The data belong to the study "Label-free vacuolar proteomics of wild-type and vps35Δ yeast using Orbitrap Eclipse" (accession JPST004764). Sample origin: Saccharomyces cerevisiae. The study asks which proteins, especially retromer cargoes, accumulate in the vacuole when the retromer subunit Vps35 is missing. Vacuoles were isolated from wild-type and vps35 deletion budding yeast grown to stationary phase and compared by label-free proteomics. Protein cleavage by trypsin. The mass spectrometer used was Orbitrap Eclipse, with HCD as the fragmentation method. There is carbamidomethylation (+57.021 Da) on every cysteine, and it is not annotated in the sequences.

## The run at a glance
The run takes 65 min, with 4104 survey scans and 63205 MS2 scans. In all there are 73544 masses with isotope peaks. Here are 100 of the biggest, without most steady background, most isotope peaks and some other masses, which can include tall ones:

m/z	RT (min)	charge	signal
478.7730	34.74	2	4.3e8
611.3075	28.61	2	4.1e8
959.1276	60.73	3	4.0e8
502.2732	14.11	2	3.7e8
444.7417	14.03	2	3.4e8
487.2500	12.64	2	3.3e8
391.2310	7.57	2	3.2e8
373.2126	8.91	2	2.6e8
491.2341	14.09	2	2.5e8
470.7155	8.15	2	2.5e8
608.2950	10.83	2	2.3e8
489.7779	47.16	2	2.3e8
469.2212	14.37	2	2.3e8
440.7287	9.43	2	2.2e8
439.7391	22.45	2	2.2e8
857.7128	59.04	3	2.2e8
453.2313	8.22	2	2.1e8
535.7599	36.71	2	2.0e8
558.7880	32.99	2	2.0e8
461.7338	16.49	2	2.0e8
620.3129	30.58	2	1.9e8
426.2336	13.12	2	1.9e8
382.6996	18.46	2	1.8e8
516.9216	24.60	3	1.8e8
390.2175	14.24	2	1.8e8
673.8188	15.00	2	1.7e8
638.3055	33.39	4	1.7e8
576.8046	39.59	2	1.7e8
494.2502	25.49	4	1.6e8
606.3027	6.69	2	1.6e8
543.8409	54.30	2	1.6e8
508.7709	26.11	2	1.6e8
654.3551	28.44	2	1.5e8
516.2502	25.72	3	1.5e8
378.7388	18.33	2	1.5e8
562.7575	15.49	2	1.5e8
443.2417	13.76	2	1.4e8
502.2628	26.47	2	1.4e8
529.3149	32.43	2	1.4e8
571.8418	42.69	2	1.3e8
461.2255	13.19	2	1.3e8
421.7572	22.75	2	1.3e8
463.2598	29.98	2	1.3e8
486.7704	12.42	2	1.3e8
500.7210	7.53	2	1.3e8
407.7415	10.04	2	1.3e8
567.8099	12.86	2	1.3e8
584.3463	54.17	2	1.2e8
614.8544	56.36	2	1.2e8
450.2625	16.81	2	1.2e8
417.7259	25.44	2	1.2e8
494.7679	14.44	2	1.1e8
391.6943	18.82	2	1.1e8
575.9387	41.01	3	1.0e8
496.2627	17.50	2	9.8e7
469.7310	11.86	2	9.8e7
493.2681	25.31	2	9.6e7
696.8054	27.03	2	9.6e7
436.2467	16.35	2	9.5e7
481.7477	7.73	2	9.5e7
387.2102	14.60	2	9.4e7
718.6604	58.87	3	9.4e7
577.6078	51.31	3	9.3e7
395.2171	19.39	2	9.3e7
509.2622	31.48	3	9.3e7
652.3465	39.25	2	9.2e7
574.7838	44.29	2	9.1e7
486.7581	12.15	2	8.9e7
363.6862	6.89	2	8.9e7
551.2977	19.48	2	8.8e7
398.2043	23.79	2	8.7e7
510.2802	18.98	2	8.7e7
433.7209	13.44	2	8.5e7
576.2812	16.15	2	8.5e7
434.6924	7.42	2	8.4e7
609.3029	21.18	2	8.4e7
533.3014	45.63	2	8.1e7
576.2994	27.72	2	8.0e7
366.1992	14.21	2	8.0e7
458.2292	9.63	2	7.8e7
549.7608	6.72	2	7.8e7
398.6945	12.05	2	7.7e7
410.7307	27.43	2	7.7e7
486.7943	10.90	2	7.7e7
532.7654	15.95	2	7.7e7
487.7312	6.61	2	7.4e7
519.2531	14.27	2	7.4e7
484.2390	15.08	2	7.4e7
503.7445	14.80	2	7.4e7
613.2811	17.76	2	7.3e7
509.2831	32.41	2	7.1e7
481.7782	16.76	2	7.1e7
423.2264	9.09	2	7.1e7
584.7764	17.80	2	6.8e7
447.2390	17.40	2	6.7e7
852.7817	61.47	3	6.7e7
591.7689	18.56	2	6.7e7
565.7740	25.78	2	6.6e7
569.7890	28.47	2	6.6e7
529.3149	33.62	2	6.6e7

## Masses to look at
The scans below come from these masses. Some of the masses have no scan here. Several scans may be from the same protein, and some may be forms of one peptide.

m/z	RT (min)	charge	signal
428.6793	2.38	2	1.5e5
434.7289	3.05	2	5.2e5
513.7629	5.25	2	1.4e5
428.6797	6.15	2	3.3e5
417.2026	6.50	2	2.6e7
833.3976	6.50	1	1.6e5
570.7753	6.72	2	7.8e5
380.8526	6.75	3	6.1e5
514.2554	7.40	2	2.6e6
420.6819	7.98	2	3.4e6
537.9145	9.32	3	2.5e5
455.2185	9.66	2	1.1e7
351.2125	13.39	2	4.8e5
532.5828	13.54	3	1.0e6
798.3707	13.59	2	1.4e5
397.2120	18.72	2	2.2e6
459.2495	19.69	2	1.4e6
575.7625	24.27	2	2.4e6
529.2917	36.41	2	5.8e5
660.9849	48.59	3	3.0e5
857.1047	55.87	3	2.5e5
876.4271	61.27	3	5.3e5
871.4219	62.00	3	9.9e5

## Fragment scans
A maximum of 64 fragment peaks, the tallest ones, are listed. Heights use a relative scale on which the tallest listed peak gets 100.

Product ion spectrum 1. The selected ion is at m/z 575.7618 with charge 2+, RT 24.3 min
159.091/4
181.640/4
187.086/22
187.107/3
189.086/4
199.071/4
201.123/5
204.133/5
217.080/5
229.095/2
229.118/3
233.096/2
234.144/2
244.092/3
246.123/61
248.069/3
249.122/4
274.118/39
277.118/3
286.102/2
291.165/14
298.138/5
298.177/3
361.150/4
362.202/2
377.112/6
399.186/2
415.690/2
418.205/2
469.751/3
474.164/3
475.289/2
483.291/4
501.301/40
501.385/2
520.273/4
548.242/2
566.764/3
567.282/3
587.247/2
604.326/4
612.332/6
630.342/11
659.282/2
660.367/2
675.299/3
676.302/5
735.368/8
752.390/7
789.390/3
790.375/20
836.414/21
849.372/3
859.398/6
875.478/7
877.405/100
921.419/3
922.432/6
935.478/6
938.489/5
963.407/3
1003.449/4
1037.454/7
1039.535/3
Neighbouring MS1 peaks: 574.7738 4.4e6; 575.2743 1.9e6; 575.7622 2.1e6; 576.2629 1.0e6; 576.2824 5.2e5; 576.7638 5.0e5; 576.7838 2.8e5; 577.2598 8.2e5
Peaks accounted for:
  204.13 y2
  291.17 y3
  501.30 y5
  630.34 y6
  790.38 y7
  877.41 y8
  274.12 b2
  361.15 b3
  187.11 y2-NH3
  483.29 y5-H2O
  612.33 y6-H2O
  859.40 y8-H2O
  246.12 a2
  201.12 internal LS
  248.07 internal SC
  298.18 internal PLS
  377.11 internal SCE
  474.16 internal SCEP
  159.09 imm W
Candidate: SWSCEPLSGK (high, 99%)
Protein: Lipid droplet hydrolase 1 (LDH1, P38139)

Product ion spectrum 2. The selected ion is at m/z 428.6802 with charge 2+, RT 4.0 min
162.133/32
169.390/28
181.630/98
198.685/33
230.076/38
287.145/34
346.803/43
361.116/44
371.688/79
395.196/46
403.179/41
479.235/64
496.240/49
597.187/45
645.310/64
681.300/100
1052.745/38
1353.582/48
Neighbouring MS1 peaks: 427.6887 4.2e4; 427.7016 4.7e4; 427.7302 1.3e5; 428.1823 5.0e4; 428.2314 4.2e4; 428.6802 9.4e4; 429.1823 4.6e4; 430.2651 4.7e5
Peaks accounted for:
  395.20 y3
  496.24 y4
  230.08 b2
  361.12 b3
Candidate: NDMTTM[Oxidation]K (fairly high, 95%)
Protein: SRP-independent targeting protein 3 (PHO88, P38264)

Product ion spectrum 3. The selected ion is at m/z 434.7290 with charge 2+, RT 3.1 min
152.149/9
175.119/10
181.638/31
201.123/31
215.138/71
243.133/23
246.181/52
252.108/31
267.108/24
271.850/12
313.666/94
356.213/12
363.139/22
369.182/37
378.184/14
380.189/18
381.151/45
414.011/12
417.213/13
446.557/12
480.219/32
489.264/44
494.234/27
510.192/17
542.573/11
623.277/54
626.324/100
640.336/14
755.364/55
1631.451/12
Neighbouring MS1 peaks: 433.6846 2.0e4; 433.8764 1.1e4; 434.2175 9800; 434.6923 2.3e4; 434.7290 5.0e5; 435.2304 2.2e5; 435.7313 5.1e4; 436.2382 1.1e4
Peaks accounted for:
  246.18 y2
  489.26 y4
  626.32 y5
  313.67 y5 2+
  755.36 y6
  378.18 y6 2+
  243.13 b2
  380.19 b3
  494.23 b4
  623.28 b5
  369.18 y6-H2O 2+
  215.14 a2
  252.11 internal HN
  267.11 internal EH
  363.14 internal EHN-H2O
  381.15 internal EHN
  480.22 internal HNEV
  510.19 internal EHNE
Candidate: LEHNEVK (high, 98%)
Protein: SRP-independent targeting protein 3 (PHO88, P38264)

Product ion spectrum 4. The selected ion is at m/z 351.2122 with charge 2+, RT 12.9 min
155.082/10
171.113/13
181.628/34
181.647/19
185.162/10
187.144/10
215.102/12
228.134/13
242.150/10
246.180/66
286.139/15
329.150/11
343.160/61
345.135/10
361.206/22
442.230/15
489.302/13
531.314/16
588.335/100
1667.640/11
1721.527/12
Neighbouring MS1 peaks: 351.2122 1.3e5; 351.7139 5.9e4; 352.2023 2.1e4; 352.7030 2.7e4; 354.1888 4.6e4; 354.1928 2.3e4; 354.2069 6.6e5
Peaks accounted for:
  246.18 y2
  361.21 y3
  531.31 y5
  588.34 y6
  171.11 b2
  242.15 b3
  215.10 internal VD
  228.13 internal GAV
  286.14 internal AVD
  343.16 internal GAVD
Candidate: IGAVDVK (high, 99%)
Protein: Sporulation-specific protein SPO7 (SPO7, P18410)

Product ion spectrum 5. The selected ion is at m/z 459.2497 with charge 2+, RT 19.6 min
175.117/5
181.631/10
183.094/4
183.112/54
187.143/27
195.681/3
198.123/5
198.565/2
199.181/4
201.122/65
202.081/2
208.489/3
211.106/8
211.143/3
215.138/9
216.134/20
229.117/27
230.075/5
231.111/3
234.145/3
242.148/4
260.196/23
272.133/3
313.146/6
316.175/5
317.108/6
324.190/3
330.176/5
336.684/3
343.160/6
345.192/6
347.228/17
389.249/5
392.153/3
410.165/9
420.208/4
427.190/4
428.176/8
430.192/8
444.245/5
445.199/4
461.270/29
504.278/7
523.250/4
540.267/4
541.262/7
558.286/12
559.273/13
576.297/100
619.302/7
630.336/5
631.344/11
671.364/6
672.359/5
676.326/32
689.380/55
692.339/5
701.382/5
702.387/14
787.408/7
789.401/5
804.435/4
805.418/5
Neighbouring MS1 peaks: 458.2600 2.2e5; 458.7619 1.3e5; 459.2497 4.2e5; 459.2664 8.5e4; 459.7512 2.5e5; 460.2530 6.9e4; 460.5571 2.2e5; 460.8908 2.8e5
Peaks accounted for:
  260.20 y2
  347.23 y3
  461.27 y4
  576.30 y5
  689.38 y6
  345.19 y6 2+
  229.12 b2
  444.25 y4-NH3
  558.29 y5-H2O
  559.27 y5-NH3
  671.36 y6-H2O
  672.36 y6-NH3
  336.68 y6-NH3 2+
  211.11 b2-H2O
  324.19 b3-H2O
  201.12 a2
  198.12 internal SK-H2O
  202.08 internal NS
  216.13 internal SK
  230.08 internal DN
  317.11 internal DNS
  330.18 internal NSK
  343.16 internal IDN
  430.19 internal IDNS
  445.20 internal DNSK
Candidate: EVIDNSKL (high, 99%)
Protein: Lipid droplet hydrolase 1 (LDH1, P38139)

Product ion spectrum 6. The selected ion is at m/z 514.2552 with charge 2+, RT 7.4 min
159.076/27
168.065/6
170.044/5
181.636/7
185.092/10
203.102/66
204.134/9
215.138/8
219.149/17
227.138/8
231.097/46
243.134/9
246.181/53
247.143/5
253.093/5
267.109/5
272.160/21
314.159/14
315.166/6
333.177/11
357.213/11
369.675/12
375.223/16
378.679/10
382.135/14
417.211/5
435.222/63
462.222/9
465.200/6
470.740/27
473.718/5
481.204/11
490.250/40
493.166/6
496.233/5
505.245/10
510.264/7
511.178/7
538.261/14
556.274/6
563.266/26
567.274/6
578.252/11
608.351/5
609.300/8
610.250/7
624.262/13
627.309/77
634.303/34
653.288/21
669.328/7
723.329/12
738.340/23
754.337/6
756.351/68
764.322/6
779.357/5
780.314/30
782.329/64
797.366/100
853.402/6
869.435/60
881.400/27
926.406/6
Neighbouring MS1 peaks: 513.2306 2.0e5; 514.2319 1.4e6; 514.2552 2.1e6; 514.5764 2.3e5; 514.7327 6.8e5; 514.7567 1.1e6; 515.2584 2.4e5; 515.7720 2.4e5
Relative to scan 3, the neutral mass is about 159.05 Da heavier. Shared peaks include scan 3's y2. Moved by the same mass: that scan's b4 to 653.29 (b6 here), b5 to 782.33 (b7 here).
Peaks accounted for:
  246.18 y2
  375.22 y3
  490.25 y4
  627.31 y5
  314.16 y5 2+
  756.35 y6
  378.68 y6 2+
  869.44 y7
  435.22 y7 2+
  470.74 y8 2+
  159.08 b2
  272.16 b3
  538.26 b5
  653.29 b6
  782.33 b7
  881.40 b8
  357.21 y3-H2O
  609.30 y5-H2O
  738.34 y6-H2O
  369.68 y6-H2O 2+
  462.22 y8-NH3 2+
  764.32 b7-H2O
  510.26 a5
  754.34 a7
  853.40 a8
  505.25 p-H2O 2+
  215.14 internal LE-CO
  243.13 internal LE
  253.09 internal HN[Deamidated]
  267.11 internal EH
  382.14 internal EHN[Deamidated]
  481.20 internal HN[Deamidated]EV
  511.18 internal EHN[Deamidated]E
Candidate: SALEHN[Deamidated]EVK (high, 99%)
Protein: SRP-independent targeting protein 3 (PHO88, P38264)

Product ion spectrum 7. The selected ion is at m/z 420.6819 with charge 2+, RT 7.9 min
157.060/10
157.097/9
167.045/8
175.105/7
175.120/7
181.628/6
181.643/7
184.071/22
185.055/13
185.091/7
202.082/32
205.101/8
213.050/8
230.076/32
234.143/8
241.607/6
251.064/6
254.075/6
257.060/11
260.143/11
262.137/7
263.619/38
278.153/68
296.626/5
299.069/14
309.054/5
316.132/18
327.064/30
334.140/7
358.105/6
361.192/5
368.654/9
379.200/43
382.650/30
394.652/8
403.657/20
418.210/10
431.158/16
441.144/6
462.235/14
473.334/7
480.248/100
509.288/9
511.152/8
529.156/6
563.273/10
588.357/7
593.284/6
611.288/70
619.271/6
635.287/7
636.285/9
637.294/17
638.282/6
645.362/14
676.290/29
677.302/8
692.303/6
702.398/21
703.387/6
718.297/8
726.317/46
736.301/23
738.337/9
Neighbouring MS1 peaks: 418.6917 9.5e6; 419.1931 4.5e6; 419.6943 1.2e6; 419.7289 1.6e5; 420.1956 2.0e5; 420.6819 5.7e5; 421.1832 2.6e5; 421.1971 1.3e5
Relative to scan 2, this peptide measures about 16.00 Da lighter. Shared peaks include that scan's b2. Shifted by that mass: that scan's y3 to 379.20, y4 to 480.25.
Peaks accounted for:
  278.15 y2
  379.20 y3
  480.25 y4
  611.29 y5
  726.32 y6
  230.08 b2
  260.14 y2-H2O
  361.19 y3-H2O
  462.24 y4-H2O
  213.05 b2-NH3
  202.08 a2
  316.13 internal MTT-H2O
  334.14 internal MTT
Candidate: NDMTTMK (high, 99%)
Protein: SRP-independent targeting protein 3 (PHO88, P38264)

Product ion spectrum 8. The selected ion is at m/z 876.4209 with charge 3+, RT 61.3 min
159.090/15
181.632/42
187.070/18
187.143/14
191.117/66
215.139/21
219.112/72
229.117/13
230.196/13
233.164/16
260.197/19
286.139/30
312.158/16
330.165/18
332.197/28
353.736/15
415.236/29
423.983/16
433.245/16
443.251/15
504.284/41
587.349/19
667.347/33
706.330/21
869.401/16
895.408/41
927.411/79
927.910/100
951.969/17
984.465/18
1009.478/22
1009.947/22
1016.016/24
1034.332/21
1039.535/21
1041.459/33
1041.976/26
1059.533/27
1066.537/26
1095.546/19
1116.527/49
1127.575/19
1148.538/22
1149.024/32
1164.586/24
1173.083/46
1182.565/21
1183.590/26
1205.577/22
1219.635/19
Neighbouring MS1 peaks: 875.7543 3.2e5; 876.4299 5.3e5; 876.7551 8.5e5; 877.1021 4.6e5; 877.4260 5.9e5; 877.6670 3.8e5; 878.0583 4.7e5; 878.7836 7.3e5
Peaks accounted for:
  260.20 y2
  504.28 y4
  667.35 y5
  869.40 y7
  927.41 y16 2+
  1041.46 y18 2+
  1148.54 y20 2+
  219.11 b2
  332.20 b3
  433.25 b4
  895.41 y16-CH4SO 2+
  1116.53 y20-CH4SO 2+
  415.24 b4-H2O
  191.12 a2
  312.16 internal TLD-H2O
  330.17 internal TLD
  443.25 internal LTLD
  159.09 imm W
  927.91 y16 2+ 13C
Candidate: AFLTLDLPGFGHSSEWSDYPM[Oxidation]LK (fairly high, 90%)
Protein: Lipid droplet hydrolase 1 (LDH1, P38139)

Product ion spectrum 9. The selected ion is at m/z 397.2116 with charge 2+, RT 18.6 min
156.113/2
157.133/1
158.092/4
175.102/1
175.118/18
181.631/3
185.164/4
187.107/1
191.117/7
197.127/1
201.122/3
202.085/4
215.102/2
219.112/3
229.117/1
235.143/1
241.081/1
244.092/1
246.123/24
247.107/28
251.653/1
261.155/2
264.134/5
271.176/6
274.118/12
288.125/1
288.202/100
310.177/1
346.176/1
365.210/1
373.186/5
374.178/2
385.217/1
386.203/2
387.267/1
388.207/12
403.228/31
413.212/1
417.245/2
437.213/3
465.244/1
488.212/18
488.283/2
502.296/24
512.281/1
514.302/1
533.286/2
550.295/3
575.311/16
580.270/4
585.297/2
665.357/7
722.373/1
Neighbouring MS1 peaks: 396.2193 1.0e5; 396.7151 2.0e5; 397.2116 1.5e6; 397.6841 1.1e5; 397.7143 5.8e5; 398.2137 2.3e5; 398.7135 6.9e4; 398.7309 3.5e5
Peaks accounted for:
  175.12 y1
  288.20 y2
  417.25 y3
  488.28 y4
  575.31 y5
  722.37 y6
  219.11 b2
  158.09 y1-NH3
  271.18 y2-NH3
  488.21 b5-H2O
  191.12 a2
  388.21 p-H2O 2+
Candidate: AFSAEIR (high, 99%)
Protein: Sporulation-specific protein SPO7 (SPO7, P18410)

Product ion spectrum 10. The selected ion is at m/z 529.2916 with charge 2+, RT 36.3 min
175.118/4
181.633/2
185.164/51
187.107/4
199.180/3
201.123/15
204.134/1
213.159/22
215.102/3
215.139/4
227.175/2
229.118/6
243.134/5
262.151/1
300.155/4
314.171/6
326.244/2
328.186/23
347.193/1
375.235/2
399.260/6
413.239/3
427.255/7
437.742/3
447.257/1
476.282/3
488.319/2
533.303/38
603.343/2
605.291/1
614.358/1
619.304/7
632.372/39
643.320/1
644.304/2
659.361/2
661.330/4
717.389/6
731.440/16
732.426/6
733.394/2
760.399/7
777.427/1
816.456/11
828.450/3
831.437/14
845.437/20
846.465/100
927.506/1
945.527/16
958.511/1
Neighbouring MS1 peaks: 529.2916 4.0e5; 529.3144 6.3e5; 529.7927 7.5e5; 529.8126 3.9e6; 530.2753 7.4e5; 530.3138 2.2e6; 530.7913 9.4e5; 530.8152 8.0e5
Peaks accounted for:
  175.12 y1
  659.36 y5
  958.51 y8
  213.16 b2
  185.16 a2
  300.16 internal IGE
Candidate: VIGENWAIR (high, 98%)
Protein: Tafazzin (TAZ1, Q06510)
Probably mixed in: IEVNDLSLR, 2+, precursor 529.79. Ions: b2 243.13, y3 375.24, y4 488.32, y5 603.34, y6 717.39, y7 816.46

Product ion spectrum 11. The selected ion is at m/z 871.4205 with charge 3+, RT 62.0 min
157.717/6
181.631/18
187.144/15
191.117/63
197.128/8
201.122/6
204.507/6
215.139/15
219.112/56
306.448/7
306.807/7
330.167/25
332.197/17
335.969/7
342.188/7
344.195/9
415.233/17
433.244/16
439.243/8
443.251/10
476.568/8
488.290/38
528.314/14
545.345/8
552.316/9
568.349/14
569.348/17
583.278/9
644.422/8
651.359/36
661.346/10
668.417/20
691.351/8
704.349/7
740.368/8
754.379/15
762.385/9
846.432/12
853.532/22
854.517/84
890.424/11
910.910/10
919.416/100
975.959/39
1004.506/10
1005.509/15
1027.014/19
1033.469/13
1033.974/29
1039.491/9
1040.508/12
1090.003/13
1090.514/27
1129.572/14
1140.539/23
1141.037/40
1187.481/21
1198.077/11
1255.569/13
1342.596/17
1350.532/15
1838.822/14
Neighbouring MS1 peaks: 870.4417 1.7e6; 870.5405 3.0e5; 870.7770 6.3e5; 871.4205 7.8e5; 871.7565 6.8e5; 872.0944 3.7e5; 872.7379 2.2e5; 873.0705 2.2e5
Peaks accounted for:
  488.29 y4
  651.36 y5
  1039.49 y8
  1255.57 y10
  1342.60 y11
  919.42 y16 2+
  975.96 y17 2+
  1033.47 y18 2+
  1090.00 y19 2+
  1140.54 y20 2+
  219.11 b2
  332.20 b3
  433.24 b4
  661.35 b6
  910.91 y16-NH3 2+
  415.23 b4-H2O
  528.31 b5-H2O
  191.12 a2
  187.14 internal LT-CO
  197.13 internal LT-H2O
  215.14 internal LT
  330.17 internal TLD
  443.25 internal LTLD
  1033.97 y18 2+ 13C
  1090.51 y19 2+ 13C
  1141.04 y20 2+ 13C
Candidate: AFLTLDLPGFGHSSEWSDYPMLK with an M+1 precursor (high, 99%)
Protein: Lipid droplet hydrolase 1 (LDH1, P38139)

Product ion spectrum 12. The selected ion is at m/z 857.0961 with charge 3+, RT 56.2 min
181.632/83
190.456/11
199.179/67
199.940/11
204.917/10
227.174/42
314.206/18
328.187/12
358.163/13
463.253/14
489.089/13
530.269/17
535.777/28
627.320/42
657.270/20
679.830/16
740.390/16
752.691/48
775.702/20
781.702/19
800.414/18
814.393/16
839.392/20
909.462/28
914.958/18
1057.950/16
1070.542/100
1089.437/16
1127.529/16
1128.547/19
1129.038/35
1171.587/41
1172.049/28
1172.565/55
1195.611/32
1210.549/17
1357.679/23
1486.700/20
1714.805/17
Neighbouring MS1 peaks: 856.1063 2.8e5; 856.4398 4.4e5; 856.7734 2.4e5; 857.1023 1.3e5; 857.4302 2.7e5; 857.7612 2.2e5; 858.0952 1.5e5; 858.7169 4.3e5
Peaks accounted for:
  1070.54 y10
  535.78 y10 2+
  1171.59 y11
  1357.68 y12
  1486.70 y13
  800.41 y14 2+
  1714.81 y15
  1128.55 y20 2+
  752.69 y20 3+
  1172.05 y21 2+
  781.70 y21 3+
  227.17 b2
  314.21 b3
  199.18 a2
  657.27 internal PDDTLD
Candidate: LLSPDDTLDLEWTPHSEVSSSLK (fairly high, 90%)
Protein: Tafazzin (TAZ1, Q06510)

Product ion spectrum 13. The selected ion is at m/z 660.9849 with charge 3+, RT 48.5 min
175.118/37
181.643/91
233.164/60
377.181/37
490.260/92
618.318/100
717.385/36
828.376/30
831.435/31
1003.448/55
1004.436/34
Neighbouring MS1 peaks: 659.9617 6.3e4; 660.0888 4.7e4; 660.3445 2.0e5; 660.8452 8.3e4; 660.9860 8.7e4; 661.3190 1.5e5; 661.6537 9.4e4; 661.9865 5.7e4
Peaks accounted for:
  175.12 y1
  377.18 y3
  490.26 y4
  618.32 y5
  717.39 y6
  831.44 y7
  1003.45 b8
  233.16 a2
Candidate: FIAEHEEFFNVQLSDR (fairly high, 90%)
Protein: Lipid droplet hydrolase 1 (LDH1, P38139)

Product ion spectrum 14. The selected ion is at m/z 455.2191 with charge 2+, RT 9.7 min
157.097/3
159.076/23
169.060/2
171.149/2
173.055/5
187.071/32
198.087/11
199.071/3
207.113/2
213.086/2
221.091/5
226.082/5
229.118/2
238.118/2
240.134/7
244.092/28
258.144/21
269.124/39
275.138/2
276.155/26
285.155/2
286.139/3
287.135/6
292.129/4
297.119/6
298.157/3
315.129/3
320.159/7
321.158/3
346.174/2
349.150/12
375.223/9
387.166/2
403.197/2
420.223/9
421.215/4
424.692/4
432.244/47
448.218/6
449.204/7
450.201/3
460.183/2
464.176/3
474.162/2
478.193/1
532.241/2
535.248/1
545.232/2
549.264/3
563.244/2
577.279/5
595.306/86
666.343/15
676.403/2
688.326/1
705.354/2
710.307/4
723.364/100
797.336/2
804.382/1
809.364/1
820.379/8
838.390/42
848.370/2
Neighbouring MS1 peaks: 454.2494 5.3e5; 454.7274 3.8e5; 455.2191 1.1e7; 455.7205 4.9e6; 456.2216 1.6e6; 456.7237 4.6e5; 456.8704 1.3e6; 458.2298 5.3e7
Peaks accounted for:
  276.16 y2
  375.22 y3
  432.24 y4
  595.31 y5
  298.16 y5 2+
  666.34 y6
  723.36 y7
  838.39 y8
  187.07 b2
  244.09 b3
  315.13 b4
  478.19 b5
  258.14 y2-H2O
  705.35 y7-H2O
  820.38 y8-H2O
  169.06 b2-H2O
  226.08 b3-H2O
  297.12 b4-H2O
  460.18 b5-H2O
  159.08 a2
  287.14 a4
  157.10 internal GV
  173.06 internal DG
  221.09 internal YG
  229.12 internal VE
  286.14 internal GVE
  292.13 internal GAY
  320.16 internal YGV
  349.15 internal GAYG
  449.20 internal YGVE
Candidate: ADGAYGVEK (high, 99%)
Protein: Probable family 17 glucosidase SCW4 (SCW4, P53334)

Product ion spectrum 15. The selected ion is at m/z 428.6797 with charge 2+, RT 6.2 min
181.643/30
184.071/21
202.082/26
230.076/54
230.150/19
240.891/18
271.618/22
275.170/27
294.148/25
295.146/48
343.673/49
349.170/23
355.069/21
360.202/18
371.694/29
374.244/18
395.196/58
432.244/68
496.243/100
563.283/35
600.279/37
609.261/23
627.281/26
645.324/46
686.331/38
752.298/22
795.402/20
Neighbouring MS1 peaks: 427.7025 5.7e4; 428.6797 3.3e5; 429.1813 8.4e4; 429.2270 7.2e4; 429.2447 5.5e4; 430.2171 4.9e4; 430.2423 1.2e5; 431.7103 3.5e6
Same precursor as scan 2, but 2 min later. Shared peaks include scan 2's b2, y3 and y4.
Peaks accounted for:
  294.15 y2
  395.20 y3
  496.24 y4
  627.28 y5
  230.08 b2
  230.15 y2-CH4SO
  432.24 y4-CH4SO
  563.28 y5-CH4SO
  202.08 a2
Candidate: NDMTTM[Oxidation]K (high, 98%)
Protein: SRP-independent targeting protein 3 (PHO88, P38264)

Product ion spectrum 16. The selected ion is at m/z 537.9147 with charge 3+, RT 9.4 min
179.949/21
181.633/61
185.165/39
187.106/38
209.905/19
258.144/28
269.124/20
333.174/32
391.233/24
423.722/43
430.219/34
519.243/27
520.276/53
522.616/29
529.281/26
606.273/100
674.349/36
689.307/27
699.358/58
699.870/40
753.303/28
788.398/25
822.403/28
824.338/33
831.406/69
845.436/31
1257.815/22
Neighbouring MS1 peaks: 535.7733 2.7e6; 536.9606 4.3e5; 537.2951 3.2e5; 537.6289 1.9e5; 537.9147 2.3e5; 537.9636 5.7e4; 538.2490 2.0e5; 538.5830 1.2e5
Peaks accounted for:
  333.17 y3
  519.24 y5
  606.27 y6
  753.30 y7
  824.34 y8
  391.23 b3
  520.28 b4
  674.35 b6
  788.40 b7
  430.22 b8 2+
  258.14 y2-H2O
  689.31 y7-CH4SO
  269.12 internal PGN
Candidate: KYVEPGNAM[Oxidation]SGEGEK (high, 99%)
Protein: SRP-independent targeting protein 3 (PHO88, P38264)

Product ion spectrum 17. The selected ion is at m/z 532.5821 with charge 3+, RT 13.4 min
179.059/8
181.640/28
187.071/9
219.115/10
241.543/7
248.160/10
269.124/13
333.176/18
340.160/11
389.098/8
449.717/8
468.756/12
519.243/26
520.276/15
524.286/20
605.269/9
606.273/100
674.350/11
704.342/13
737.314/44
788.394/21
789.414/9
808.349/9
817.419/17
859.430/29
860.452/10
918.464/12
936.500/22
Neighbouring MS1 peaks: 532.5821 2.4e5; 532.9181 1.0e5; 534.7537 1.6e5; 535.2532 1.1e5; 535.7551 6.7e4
Against scan 16, the neutral mass is about 16.00 Da lighter. Shared peaks include scan 16's b4, b6, b7, y3, y5 and y6. Moved by the same mass: scan 16's y7 to 737.31, y8 to 808.35.
Peaks accounted for:
  333.18 y3
  519.24 y5
  606.27 y6
  737.31 y7
  808.35 y8
  520.28 b4
  674.35 b6
  788.39 b7
  859.43 b8
  187.07 internal GE
  269.12 internal PGN
  340.16 internal PGNA
Candidate: KYVEPGNAMSGEGEK (high, 99%)
Protein: SRP-independent targeting protein 3 (PHO88, P38264)

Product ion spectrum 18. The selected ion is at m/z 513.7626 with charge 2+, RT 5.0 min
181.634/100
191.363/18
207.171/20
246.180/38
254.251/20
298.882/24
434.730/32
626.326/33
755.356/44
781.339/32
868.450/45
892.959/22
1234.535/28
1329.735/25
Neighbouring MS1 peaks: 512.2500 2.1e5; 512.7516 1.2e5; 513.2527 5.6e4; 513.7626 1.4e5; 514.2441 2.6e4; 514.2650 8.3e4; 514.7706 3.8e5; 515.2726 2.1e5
Relative to scan 6, the neutral mass is about 0.99 Da lighter. The peaks in common include scan 6's y2. Moved by the same mass, divided by the ion's charge: that scan's b7 to 781.34, y5 to 626.33, y6 to 755.36, y7 to 868.45, y7 2+ to 434.73.
Peaks accounted for:
  246.18 y2
  626.33 y5
  755.36 y6
  868.45 y7
  434.73 y7 2+
  781.34 b7
Candidate: SALEHNEVK (high, 99%)
Protein: SRP-independent targeting protein 3 (PHO88, P38264)

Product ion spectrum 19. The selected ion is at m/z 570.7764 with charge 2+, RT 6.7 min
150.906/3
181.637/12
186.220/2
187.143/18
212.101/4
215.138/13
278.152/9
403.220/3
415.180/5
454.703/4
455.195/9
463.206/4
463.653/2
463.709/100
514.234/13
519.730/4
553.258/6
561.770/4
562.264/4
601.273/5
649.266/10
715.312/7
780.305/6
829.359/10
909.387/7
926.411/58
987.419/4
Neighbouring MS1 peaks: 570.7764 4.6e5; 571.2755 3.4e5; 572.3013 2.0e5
Peaks accounted for:
  278.15 y2
  601.27 y5
  715.31 y6
  829.36 y7
  415.18 y7 2+
  926.41 y8
  463.71 y8 2+
  514.23 y9 2+
  215.14 b2
  909.39 y8-NH3
  454.70 y8-H2O 2+
  455.20 y8-NH3 2+
  187.14 a2
  561.77 p-H2O 2+
  562.26 p-NH3 2+
  212.10 internal PN
  463.21 internal PNNH
  649.27 internal PNNHGE
Candidate: LTPNNHGEMK (high, 99%)
Protein: (R,R)-butanediol dehydrogenase (BDH1, P39714)

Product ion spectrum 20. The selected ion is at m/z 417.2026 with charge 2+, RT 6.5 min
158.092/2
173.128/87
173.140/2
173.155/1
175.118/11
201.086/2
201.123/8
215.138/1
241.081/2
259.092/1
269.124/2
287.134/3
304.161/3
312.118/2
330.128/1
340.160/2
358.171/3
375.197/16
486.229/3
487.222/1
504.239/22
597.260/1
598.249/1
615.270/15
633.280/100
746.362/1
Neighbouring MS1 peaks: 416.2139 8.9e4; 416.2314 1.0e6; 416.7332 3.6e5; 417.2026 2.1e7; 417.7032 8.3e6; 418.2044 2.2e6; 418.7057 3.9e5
Peaks accounted for:
  175.12 y1
  304.16 y2
  375.20 y3
  504.24 y4
  633.28 y5
  746.36 y6
  201.12 b2
  158.09 y1-NH3
  287.13 y2-NH3
  358.17 y3-NH3
  486.23 y4-H2O
  615.27 y5-H2O
  173.13 a2
  201.09 internal EA
  241.08 internal EE-H2O
  259.09 internal EE
  312.12 internal EEA-H2O
  330.13 internal EEA
Candidate: SIEEAER (high, 99%)
Protein: SRP-independent targeting protein 3 (PHO88, P38264)

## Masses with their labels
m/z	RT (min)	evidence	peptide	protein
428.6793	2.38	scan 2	NDMTTM[Oxidation]K	PHO88
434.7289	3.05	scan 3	LEHNEVK	PHO88
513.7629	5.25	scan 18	SALEHNEVK	PHO88
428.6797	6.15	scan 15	NDMTTM[Oxidation]K	PHO88
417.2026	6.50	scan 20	SIEEAER	PHO88
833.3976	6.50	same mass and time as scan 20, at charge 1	SIEEAER	PHO88
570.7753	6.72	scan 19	LTPNNHGEMK	BDH1
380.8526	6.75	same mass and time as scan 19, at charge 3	LTPNNHGEMK	BDH1
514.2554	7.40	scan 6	SALEHN[Deamidated]EVK	PHO88
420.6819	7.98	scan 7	NDMTTMK	PHO88
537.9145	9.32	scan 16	KYVEPGNAM[Oxidation]SGEGEK	PHO88
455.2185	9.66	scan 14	ADGAYGVEK	SCW4
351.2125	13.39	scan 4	IGAVDVK	SPO7
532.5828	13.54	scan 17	KYVEPGNAMSGEGEK	PHO88
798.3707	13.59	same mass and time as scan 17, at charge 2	KYVEPGNAMSGEGEK	PHO88
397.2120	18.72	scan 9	AFSAEIR	SPO7
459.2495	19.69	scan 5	EVIDNSKL	LDH1
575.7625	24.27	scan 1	SWSCEPLSGK	LDH1
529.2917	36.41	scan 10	VIGENWAIR	TAZ1
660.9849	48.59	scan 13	FIAEHEEFFNVQLSDR	LDH1
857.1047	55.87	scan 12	LLSPDDTLDLEWTPHSEVSSSLK	TAZ1
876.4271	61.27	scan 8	AFLTLDLPGFGHSSEWSDYPM[Oxidation]LK	LDH1
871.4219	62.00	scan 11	AFLTLDLPGFGHSSEWSDYPMLK with an M+1 precursor	LDH1

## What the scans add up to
- Scans 1, 5, 8, 11 and 13: 4 peptides of Lipid droplet hydrolase 1 (LDH1, P38139). These scans cover residues 12-21, 53-68, 115-137 and 368-375 of its 375 residues.
- Scans 2, 3, 6, 7, 15, 16, 17, 18 and 20: 5 peptides of SRP-independent targeting protein 3 (PHO88, P38264). These scans cover residues 58-78, 129-137 and 173-179 of its 188 residues.
- Scans 4 and 9: 2 peptides of Sporulation-specific protein SPO7 (SPO7, P18410). These scans cover residues 210-216 and 223-229 of its 259 residues.
- Scans 10 and 12: 2 peptides of Tafazzin (TAZ1, Q06510). These scans cover residues 147-169 and 356-364 of its 381 residues.